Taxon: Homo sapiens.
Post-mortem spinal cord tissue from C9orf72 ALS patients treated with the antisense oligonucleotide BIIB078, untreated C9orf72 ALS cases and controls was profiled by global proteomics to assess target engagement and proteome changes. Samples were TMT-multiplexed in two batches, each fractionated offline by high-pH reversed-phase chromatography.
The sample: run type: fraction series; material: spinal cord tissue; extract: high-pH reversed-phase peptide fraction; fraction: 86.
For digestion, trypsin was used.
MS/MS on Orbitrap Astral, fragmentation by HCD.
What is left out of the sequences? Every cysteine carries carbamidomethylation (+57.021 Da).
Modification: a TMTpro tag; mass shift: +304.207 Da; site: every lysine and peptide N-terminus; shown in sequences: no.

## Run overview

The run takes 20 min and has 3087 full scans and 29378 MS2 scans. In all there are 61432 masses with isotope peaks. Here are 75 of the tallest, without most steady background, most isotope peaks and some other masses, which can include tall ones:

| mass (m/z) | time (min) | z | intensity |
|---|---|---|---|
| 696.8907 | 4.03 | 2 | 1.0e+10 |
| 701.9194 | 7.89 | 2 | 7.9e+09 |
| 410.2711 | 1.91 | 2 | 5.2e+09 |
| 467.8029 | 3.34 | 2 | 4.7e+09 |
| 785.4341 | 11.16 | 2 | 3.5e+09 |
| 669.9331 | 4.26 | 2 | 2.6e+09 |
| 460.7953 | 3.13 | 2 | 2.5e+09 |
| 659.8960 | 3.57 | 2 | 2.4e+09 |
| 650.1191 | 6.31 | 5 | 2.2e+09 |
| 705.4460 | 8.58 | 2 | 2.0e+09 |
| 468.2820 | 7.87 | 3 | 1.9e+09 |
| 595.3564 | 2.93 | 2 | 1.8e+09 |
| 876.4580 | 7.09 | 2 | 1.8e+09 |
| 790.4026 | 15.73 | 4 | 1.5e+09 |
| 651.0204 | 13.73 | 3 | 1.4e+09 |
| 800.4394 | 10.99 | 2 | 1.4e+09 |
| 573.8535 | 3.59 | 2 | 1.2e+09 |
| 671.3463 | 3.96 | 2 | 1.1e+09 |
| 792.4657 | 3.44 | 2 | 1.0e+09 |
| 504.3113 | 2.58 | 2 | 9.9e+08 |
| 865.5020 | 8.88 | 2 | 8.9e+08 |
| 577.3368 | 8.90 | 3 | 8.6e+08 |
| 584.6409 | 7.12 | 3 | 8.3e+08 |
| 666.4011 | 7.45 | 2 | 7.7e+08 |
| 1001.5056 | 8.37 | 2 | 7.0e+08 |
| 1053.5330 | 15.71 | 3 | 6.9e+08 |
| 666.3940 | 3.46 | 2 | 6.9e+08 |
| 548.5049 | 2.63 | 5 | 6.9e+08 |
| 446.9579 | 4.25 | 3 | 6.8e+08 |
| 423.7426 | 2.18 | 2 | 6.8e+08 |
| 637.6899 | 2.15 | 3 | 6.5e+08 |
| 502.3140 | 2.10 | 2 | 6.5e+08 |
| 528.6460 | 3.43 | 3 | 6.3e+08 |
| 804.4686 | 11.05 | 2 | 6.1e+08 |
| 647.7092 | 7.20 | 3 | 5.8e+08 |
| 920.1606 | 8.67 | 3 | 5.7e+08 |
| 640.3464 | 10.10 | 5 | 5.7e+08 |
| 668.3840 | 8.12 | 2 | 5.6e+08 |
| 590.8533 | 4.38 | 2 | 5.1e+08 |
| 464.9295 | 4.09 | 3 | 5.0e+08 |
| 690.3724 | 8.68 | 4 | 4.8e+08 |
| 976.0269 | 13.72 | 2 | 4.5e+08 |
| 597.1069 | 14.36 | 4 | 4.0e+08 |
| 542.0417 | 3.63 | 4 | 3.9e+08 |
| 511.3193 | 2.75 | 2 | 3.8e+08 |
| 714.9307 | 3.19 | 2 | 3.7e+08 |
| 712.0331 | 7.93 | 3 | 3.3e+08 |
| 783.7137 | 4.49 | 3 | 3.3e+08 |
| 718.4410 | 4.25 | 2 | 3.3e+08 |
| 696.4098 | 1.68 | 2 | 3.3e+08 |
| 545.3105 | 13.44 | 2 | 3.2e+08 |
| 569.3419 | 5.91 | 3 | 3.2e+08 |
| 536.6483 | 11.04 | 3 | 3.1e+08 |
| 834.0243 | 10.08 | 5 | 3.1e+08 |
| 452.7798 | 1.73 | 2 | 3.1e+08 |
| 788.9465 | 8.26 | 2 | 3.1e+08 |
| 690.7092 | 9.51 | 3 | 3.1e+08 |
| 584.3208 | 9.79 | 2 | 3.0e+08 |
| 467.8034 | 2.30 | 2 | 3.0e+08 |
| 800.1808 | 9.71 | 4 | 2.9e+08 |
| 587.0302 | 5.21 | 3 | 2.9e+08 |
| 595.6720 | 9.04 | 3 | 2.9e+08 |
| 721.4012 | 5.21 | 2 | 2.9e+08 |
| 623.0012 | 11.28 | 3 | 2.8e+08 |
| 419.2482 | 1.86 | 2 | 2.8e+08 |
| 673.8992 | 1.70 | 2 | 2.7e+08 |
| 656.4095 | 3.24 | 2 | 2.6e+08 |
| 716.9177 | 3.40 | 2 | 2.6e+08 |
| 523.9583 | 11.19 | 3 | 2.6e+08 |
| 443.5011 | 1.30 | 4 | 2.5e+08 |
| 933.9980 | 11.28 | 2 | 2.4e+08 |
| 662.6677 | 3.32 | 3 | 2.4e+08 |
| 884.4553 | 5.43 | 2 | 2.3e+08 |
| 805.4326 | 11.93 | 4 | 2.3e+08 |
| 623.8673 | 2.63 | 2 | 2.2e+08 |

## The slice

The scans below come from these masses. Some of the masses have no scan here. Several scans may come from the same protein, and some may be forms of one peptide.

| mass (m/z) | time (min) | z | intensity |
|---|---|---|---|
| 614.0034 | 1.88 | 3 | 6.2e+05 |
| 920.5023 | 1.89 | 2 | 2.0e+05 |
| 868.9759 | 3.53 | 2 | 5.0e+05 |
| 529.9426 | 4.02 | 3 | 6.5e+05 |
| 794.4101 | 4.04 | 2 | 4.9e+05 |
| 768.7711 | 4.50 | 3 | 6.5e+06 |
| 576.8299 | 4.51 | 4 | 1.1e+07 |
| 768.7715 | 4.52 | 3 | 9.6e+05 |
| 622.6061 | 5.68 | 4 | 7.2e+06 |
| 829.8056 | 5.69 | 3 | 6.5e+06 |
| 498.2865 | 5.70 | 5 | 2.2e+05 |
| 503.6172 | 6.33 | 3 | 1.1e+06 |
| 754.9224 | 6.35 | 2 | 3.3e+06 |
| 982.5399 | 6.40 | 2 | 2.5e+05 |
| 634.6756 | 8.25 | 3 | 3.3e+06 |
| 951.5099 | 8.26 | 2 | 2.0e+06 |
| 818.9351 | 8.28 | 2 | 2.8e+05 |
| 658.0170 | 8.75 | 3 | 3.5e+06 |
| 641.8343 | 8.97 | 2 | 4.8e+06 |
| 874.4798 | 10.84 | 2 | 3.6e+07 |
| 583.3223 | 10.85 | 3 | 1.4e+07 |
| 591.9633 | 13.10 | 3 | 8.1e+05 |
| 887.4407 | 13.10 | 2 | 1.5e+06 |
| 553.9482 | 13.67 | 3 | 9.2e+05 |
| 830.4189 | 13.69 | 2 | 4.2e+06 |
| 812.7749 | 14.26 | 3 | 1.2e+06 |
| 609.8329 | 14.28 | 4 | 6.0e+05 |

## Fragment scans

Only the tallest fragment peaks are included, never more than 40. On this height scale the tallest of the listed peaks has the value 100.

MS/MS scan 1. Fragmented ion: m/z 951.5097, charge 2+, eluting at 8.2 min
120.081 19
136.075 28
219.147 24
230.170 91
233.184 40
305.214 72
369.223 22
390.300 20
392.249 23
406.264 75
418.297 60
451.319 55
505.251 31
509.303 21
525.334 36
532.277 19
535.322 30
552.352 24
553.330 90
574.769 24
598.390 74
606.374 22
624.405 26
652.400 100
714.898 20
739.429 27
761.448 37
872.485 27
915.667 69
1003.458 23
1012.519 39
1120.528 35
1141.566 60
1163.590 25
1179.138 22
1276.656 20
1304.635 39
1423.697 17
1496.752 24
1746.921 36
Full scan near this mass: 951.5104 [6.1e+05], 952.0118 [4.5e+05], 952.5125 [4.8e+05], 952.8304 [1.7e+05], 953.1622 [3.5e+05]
Putative peptide: TFVSGSEEYFK
Posterior probability: 99%
Protein: Sodium- and chloride-dependent glycine transporter 2 (SLC6A5, Q9Y345)
Interpreted peaks: 120.08 [Imm-F], 136.08 [Imm-Y], 305.21 [whole tag], 406.26 [b1], 451.32 [y1], 525.33 [a2], 535.32 [b2-18], 553.33 [b2], 598.39 [y2], 624.41 [a3], 652.40 [b3], 739.43 [b4], 761.45 [y3], 872.49 [y4-18], 1012.52 [b7], 1141.57 [b8], 1163.59 [y7], 1304.64 [b9], 1496.75 [y10]

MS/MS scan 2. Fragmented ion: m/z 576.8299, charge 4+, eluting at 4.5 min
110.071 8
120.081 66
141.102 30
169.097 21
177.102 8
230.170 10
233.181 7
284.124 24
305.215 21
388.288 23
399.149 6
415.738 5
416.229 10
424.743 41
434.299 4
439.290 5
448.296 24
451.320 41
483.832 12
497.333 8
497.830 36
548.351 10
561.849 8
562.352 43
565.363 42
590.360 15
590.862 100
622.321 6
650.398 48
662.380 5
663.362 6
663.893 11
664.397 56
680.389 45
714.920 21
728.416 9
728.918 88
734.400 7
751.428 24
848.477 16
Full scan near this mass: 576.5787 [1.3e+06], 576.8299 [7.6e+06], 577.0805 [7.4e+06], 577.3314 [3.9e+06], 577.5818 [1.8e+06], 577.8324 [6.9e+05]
Putative peptide: KGTVEGFEPADNK
Posterior probability: 99%
Protein: Signal recognition particle 14 kDa protein (SRP14, P37108)
Interpreted peaks: 120.08 [Imm-F], 141.10 [internal-PA-28], 169.10 [internal-PA], 284.12 [internal-PAD], 305.22 [whole tag], 415.74 [y5-18^2], 416.23 [y5-17^2], 424.74 [y5^2], 439.29 [b3-18^2], 448.30 [b3^2], 451.32 [y1], 497.83 [b4^2], 562.35 [b5^2], 565.36 [y2], 590.86 [b6^2], 662.38 [y3-18], 663.36 [y3-17], 664.40 [b7^2], 680.39 [y3], 728.92 [b8^2], 734.40 [y4-17], 751.43 [y4], 848.48 [y5]

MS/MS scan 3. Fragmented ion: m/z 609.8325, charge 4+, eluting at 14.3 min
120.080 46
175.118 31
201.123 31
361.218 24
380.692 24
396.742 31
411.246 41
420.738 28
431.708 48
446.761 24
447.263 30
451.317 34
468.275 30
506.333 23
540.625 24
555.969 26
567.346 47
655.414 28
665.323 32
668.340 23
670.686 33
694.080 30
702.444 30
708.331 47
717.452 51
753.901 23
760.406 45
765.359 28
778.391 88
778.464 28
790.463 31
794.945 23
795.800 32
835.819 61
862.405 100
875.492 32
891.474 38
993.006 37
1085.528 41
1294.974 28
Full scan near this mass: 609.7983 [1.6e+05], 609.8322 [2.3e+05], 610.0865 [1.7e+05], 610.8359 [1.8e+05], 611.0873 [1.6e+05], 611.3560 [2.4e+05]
Putative peptide: YVPR(cit)AILVDLEPGTMDSVR
Posterior probability: 85%
Protein: Tubulin beta-2A chain (TUBB2A, Q13885) (or a close relative)
Interpreted peaks: 175.12 [y1], 361.22 [y3], 411.25 [b4^2], 431.71 [y8^2], 446.76 [b5^2], 468.28 [b1], 567.35 [b2], 708.33 [y6], 765.36 [y7], 862.41 [y8], 875.49 [b5-17]

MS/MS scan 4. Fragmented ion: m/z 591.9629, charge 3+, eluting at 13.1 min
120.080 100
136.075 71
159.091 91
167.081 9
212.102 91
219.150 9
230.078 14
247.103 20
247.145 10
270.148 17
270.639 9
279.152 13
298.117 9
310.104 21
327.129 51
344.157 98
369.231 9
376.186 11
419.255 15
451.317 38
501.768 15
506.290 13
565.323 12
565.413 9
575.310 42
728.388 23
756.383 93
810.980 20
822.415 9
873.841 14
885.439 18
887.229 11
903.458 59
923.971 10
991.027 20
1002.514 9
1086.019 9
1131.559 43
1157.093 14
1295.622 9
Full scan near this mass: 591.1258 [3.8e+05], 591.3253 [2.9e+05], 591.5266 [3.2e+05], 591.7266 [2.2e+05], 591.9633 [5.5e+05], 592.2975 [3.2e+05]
Putative peptide: NSSYFVEWIPNN
Posterior probability: 99%
Protein: Tubulin beta-2A chain (TUBB2A, Q13885) (or a close relative)
Interpreted peaks: 120.08 [Imm-F], 136.08 [Imm-Y], 159.09 [Imm-W], 212.10 [internal-PN], 219.15 [internal-FV-28], 230.08 [y2-17], 247.10 [y2], 247.15 [internal-FV], 327.13 [y3-17], 344.16 [y3], 376.19 [internal-FVE], 419.26 [b1], 506.29 [b2], 565.32 [a3], 575.31 [b3-18], 728.39 [a4], 756.38 [b4], 885.44 [b5-18], 903.46 [b5], 1002.51 [b6], 1131.56 [b7]

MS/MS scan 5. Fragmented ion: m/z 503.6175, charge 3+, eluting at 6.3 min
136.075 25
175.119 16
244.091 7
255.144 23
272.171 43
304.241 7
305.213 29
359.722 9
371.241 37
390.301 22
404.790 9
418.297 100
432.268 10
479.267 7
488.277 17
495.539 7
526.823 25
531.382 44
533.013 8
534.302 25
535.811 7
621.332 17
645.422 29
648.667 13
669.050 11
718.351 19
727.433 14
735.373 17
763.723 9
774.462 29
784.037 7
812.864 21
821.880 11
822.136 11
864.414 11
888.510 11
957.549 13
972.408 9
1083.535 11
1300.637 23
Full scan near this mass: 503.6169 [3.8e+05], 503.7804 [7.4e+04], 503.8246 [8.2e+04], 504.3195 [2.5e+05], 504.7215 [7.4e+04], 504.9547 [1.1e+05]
Putative peptide: LLNENSYVPR
Posterior probability: 99%
Protein: Transferrin receptor protein 1 (TFRC, P02786)
Interpreted peaks: 136.08 [Imm-Y], 175.12 [y1], 244.09 [internal-NE], 255.14 [y2-17], 272.17 [y2], 305.21 [whole tag], 371.24 [y3], 390.30 [a1], 418.30 [b1], 531.38 [b2], 534.30 [y4], 621.33 [y5], 645.42 [b3], 718.35 [y6-17], 735.37 [y6], 774.46 [b4], 864.41 [y7], 888.51 [b5]

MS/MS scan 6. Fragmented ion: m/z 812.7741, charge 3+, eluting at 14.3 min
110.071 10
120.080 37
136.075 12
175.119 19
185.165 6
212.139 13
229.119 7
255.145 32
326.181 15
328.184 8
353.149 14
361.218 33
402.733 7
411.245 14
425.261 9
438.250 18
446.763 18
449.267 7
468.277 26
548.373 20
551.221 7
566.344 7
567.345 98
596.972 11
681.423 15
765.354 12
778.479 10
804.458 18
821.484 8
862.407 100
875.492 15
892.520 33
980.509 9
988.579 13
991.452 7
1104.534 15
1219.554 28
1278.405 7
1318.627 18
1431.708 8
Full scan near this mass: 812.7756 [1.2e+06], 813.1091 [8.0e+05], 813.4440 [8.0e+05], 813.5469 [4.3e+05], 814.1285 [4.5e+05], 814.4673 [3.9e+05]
The same neutral mass as scan 3, at another charge and at about the same time. Recurring here: that scan's b1, b2, b4^2, b5^2, y1, y3, y7 and y8.
Putative peptide: YVPR(cit)AILVDLEPGTMDSVR
Posterior probability: 90%
Protein: Tubulin beta-2A chain (TUBB2A, Q13885) (or a close relative)
Interpreted peaks: 136.08 [Imm-Y], 175.12 [y1], 229.12 [internal-DL], 255.15 [internal-PR(cit)], 326.18 [internal-PR(cit)A], 328.18 [internal-LVD], 361.22 [y3], 402.73 [b4-17^2], 411.25 [b4^2], 438.25 [b5-17^2], 446.76 [b5^2], 468.28 [b1], 567.35 [b2], 765.35 [y7], 804.46 [b4-17], 821.48 [b4], 862.41 [y8], 875.49 [b5-17], 892.52 [b5], 988.58 [b6-17], 991.45 [y9], 1104.53 [y10], 1219.55 [y11], 1318.63 [y12], 1431.71 [y13]

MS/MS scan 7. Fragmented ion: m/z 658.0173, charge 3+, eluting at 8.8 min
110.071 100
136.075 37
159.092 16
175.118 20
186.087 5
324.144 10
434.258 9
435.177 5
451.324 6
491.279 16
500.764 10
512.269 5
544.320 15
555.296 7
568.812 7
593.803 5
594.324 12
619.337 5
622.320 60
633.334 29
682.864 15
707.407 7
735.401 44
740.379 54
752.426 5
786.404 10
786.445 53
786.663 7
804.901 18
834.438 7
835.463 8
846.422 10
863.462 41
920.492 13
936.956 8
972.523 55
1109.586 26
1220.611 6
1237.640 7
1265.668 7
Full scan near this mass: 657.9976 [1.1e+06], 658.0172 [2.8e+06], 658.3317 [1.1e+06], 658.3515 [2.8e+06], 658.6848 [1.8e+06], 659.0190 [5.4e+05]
Putative peptide: EGMLQHWELGQALR
Posterior probability: 99%
Protein: Lysosomal acid phosphatase (ACP2, P11117)
Interpreted peaks: 110.07 [Imm-H], 159.09 [Imm-W], 175.12 [y1], 186.09 [internal-GQ], 324.14 [internal-HW], 434.26 [b1], 491.28 [b2], 500.76 [b6^2], 544.32 [y5], 555.30 [y9^2], 593.80 [b7^2], 594.32 [a3], 622.32 [b3], 707.41 [a4], 735.40 [b4], 786.45 [y7], 835.46 [a5], 863.46 [b5], 972.52 [y8], 1109.59 [y9], 1220.61 [y10-17], 1237.64 [y10]

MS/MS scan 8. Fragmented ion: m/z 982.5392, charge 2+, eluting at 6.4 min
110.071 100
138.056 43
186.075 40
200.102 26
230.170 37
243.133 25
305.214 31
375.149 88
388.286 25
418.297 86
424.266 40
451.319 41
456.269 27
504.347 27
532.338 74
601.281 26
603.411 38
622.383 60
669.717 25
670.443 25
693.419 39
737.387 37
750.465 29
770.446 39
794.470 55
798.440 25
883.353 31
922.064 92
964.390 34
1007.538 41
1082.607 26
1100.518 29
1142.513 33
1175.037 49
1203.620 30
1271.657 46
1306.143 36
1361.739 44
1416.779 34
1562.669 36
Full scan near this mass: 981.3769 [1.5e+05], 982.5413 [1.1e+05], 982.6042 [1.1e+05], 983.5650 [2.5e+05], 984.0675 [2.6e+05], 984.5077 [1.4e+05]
Putative peptide: INVYYNEAAGNK
Posterior probability: 99%
Protein: Tubulin beta-2A chain (TUBB2A, Q13885)
Interpreted peaks: 200.10 [internal-AAG], 305.21 [whole tag], 418.30 [b1], 451.32 [y1], 504.35 [a2], 532.34 [b2], 603.41 [a3], 622.38 [y3], 693.42 [y4], 794.47 [b4], 1007.54 [y7], 1271.66 [b8]

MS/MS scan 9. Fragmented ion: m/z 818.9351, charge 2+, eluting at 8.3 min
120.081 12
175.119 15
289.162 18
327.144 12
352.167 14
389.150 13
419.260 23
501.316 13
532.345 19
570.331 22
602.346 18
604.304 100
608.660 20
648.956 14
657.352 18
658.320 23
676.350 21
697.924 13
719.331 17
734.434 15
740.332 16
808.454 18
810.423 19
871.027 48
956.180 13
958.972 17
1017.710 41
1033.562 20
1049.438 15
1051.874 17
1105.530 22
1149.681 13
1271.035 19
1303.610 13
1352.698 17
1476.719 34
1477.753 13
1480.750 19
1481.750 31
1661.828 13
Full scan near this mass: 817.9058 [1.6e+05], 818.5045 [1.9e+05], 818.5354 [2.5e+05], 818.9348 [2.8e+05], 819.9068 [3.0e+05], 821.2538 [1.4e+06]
Putative peptide: NLLCLDVSENR
Posterior probability: 99%
Protein: Leucine-rich repeat-containing protein 1 (LRRC1, Q9BTT6)
Interpreted peaks: 175.12 [y1], 289.16 [y2], 389.15 [internal-CLD], 419.26 [b1], 532.35 [b2], 604.30 [y5], 719.33 [y6], 810.42 [precursor-17^2], 1033.56 [b6], 1105.53 [y9]

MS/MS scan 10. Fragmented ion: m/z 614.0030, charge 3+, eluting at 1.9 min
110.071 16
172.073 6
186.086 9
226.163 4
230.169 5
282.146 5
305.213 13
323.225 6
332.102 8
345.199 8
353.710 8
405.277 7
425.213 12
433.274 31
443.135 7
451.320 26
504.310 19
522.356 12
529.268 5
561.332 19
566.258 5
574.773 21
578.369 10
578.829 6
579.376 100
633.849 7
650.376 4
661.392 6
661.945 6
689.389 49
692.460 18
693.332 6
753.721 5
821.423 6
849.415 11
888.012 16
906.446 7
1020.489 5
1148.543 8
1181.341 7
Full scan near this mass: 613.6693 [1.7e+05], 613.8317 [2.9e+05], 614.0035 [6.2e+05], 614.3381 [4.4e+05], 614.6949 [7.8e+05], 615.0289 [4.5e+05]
Putative peptide: QAGQCGNQIGAK
Posterior probability: 99%
Protein: Tubulin beta-2A chain (TUBB2A, Q13885) (or a close relative)
Interpreted peaks: 172.07 [internal-GN], 186.09 [internal-GQ], 226.16 [y1^2], 305.21 [whole tag], 332.10 [internal-CGN], 405.28 [a1], 433.27 [b1], 451.32 [y1], 504.31 [b2], 522.36 [y2], 561.33 [b3], 579.38 [y3], 661.39 [a4], 689.39 [b4], 692.46 [y4], 821.42 [a5], 849.42 [b5], 906.45 [b6], 1020.49 [b7], 1148.54 [b8]

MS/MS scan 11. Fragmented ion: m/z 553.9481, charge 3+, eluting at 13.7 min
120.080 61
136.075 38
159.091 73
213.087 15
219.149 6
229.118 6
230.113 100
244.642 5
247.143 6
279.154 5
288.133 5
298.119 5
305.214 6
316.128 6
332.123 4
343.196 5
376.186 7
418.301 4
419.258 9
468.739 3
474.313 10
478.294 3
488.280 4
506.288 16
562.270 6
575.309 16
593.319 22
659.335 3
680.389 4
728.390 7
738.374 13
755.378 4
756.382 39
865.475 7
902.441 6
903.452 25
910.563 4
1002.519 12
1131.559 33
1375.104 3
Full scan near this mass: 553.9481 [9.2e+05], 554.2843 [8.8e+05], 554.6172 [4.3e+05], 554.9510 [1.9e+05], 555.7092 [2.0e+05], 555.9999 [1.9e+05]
Relative to scan 4, this peptide measures about 114.04 Da lighter. Recurring here: that scan's b1, b2, b4, b5, b6 and b7. Shifted by that mass: scan 4's y3 to 230.11 (y2 here).
Putative peptide: NSSYFVEWIPN
Posterior probability: 99%
Protein: Tubulin beta-2A chain (TUBB2A, Q13885) (or a close relative)
Interpreted peaks: 120.08 [Imm-F], 136.08 [Imm-Y], 159.09 [Imm-W], 213.09 [y2-17], 219.15 [internal-FV-28], 229.12 [internal-VE], 230.11 [y2], 247.14 [internal-FV], 288.13 [internal-EW-28], 298.12 [internal-EW-18], 305.21 [whole tag], 316.13 [internal-EW], 343.20 [y3], 376.19 [internal-FVE], 419.26 [b1], 478.29 [a2], 488.28 [b2-18], 506.29 [b2], 575.31 [b3-18], 593.32 [b3], 728.39 [a4], 738.37 [b4-18], 756.38 [b4], 903.45 [b5], 1002.52 [b6], 1131.56 [b7]

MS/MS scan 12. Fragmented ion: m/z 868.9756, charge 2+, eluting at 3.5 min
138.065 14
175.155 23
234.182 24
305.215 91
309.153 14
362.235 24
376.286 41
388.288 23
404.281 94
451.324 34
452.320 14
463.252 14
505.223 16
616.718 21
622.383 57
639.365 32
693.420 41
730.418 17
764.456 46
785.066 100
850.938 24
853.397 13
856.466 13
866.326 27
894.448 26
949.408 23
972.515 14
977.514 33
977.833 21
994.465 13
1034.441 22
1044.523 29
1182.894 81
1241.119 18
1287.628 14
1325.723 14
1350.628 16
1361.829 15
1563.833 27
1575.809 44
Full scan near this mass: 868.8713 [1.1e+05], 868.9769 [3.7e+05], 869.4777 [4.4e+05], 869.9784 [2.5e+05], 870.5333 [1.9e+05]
Relative to scan 8, this peptide measures about 227.13 Da lighter. The peaks in common include scan 8's y1, y3 and y4. Moved by the same mass: scan 8's b8 to 1044.52 (b6 here).
Putative peptide: VYYNEAAGNK
Posterior probability: 99%
Protein: Tubulin beta-2A chain (TUBB2A, Q13885)
Interpreted peaks: 305.22 [whole tag], 376.29 [a1], 404.28 [b1], 451.32 [y1], 622.38 [y3], 693.42 [y4], 730.42 [b3], 764.46 [y5], 1044.52 [b6]

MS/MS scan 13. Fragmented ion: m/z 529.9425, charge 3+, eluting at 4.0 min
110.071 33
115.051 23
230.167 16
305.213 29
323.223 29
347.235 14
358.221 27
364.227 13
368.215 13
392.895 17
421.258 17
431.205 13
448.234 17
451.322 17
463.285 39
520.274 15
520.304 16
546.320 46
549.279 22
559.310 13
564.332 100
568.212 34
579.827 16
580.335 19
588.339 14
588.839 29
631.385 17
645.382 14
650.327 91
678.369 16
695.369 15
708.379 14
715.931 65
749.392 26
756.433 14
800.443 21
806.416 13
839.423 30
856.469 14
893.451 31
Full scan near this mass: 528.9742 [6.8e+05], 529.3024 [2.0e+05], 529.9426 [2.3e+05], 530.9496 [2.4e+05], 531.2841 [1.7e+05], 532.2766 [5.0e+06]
Putative peptide: SATMSGVTTCLR
Posterior probability: 99%
Protein: Tubulin beta-2A chain (TUBB2A, Q13885) (or a close relative)
Interpreted peaks: 305.21 [whole tag], 431.21 [y3-17], 448.23 [y3], 463.29 [b2], 546.32 [b3-18], 549.28 [y4], 564.33 [b3], 650.33 [y5], 695.37 [b4], 749.39 [y6], 806.42 [y7], 839.42 [b6], 893.45 [y8]

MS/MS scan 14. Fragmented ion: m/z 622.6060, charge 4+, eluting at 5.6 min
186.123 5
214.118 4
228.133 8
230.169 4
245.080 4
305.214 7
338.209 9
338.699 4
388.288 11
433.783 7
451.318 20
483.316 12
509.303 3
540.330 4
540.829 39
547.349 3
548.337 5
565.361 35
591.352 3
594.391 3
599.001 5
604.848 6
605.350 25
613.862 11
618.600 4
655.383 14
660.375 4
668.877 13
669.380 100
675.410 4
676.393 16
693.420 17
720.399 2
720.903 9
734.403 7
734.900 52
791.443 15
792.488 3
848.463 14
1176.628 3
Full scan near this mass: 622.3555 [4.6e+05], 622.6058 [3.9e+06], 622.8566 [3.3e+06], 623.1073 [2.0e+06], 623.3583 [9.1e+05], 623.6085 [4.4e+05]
Putative peptide: KEVDEQMLNVQNK
Posterior probability: 99%
Protein: Tubulin beta-2A chain (TUBB2A, Q13885) (or a close relative)
Interpreted peaks: 186.12 [internal-NV-28], 214.12 [internal-NV], 228.13 [internal-LN], 305.21 [whole tag], 338.70 [y3-17^2], 433.78 [b2^2], 451.32 [y1], 483.32 [b3^2], 540.83 [b4^2], 547.35 [y2-18], 548.34 [y2-17], 565.36 [y2], 605.35 [b5^2], 660.38 [b6-18^2], 669.38 [b6^2], 675.41 [y3-18], 676.39 [y3-17], 693.42 [y3], 734.90 [b7^2], 791.44 [b8^2], 792.49 [y4], 848.46 [b9^2]

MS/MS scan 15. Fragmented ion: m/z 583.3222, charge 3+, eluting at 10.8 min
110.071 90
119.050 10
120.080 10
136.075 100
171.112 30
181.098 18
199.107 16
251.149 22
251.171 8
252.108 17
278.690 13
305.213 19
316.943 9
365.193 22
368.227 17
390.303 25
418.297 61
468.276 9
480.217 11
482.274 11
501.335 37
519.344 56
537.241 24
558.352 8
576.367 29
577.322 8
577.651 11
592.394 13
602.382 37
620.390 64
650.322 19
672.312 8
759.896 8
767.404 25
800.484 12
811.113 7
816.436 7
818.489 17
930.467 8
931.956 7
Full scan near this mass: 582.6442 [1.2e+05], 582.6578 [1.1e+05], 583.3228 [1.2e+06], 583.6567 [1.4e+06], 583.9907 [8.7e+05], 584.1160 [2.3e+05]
Putative peptide: LTTPTYGDLNHLV
Posterior probability: 99%
Protein: Tubulin beta-2A chain (TUBB2A, Q13885) (or a close relative)
Interpreted peaks: 110.07 [Imm-H], 136.08 [Imm-Y], 171.11 [internal-TP-28], 181.10 [internal-TP-18], 199.11 [internal-TP], 251.15 [internal-HL], 252.11 [internal-NH], 305.21 [whole tag], 365.19 [internal-LNH], 368.23 [y3], 390.30 [a1], 418.30 [b1], 480.22 [internal-DLNH], 482.27 [y4], 501.34 [b2-18], 519.34 [b2], 577.32 [precursor-18^3], 577.65 [precursor-17^3], 592.39 [a3], 602.38 [b3-18], 620.39 [b3], 767.40 [y7], 800.48 [b5-18], 818.49 [b5], 930.47 [y8]

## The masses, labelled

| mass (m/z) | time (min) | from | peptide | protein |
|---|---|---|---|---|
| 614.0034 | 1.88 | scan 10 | QAGQCGNQIGAK | TUBB2A (or a close relative) |
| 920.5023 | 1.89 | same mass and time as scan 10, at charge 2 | QAGQCGNQIGAK | TUBB2A (or a close relative) |
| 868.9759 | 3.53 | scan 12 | VYYNEAAGNK | TUBB2A |
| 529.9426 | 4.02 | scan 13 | SATMSGVTTCLR | TUBB2A (or a close relative) |
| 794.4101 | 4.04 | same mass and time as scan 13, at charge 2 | SATMSGVTTCLR | TUBB2A (or a close relative) |
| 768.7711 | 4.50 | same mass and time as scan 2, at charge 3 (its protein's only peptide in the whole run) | KGTVEGFEPADNK | SRP14 (rests on one peptide) |
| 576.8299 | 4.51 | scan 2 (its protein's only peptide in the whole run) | KGTVEGFEPADNK | SRP14 (rests on one peptide) |
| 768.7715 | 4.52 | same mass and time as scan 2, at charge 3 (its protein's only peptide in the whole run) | KGTVEGFEPADNK | SRP14 (rests on one peptide) |
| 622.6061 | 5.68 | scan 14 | KEVDEQMLNVQNK | TUBB2A (or a close relative) |
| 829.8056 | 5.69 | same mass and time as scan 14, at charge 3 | KEVDEQMLNVQNK | TUBB2A (or a close relative) |
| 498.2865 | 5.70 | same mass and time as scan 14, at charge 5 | KEVDEQMLNVQNK | TUBB2A (or a close relative) |
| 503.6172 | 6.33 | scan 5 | LLNENSYVPR | TFRC |
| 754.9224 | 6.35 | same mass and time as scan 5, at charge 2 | LLNENSYVPR | TFRC |
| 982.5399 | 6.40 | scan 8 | INVYYNEAAGNK | TUBB2A |
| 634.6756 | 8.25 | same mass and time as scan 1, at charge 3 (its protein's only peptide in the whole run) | TFVSGSEEYFK | SLC6A5 (rests on one peptide) |
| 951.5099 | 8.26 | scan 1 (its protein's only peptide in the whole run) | TFVSGSEEYFK | SLC6A5 (rests on one peptide) |
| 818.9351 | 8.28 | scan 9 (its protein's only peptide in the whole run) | NLLCLDVSENR | LRRC1 (rests on one peptide) |
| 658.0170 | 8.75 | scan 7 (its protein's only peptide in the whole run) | EGMLQHWELGQALR | ACP2 (rests on one peptide) |
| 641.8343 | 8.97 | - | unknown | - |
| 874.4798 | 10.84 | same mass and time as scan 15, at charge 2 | LTTPTYGDLNHLV | TUBB2A (or a close relative) |
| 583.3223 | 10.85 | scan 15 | LTTPTYGDLNHLV | TUBB2A (or a close relative) |
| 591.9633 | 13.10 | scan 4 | NSSYFVEWIPNN | TUBB2A (or a close relative) |
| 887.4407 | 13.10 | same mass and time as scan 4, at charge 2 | NSSYFVEWIPNN | TUBB2A (or a close relative) |
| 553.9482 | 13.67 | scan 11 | NSSYFVEWIPN | TUBB2A (or a close relative) |
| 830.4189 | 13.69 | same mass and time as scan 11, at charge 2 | NSSYFVEWIPN | TUBB2A (or a close relative) |
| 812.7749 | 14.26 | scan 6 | YVPR(cit)AILVDLEPGTMDSVR | TUBB2A (or a close relative) |
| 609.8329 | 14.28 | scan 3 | YVPR(cit)AILVDLEPGTMDSVR | TUBB2A (or a close relative) |

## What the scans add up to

- Scans 3, 4, 6, 8, 10, 11, 12, 13, 14 and 15: 9 peptides of Tubulin beta-2A chain (TUBB2A, Q13885). These scans cover residues 8-19, 47-77, 217-241 and 324-348 of its 445 residues. 7 of the peptides could also come from a close relative.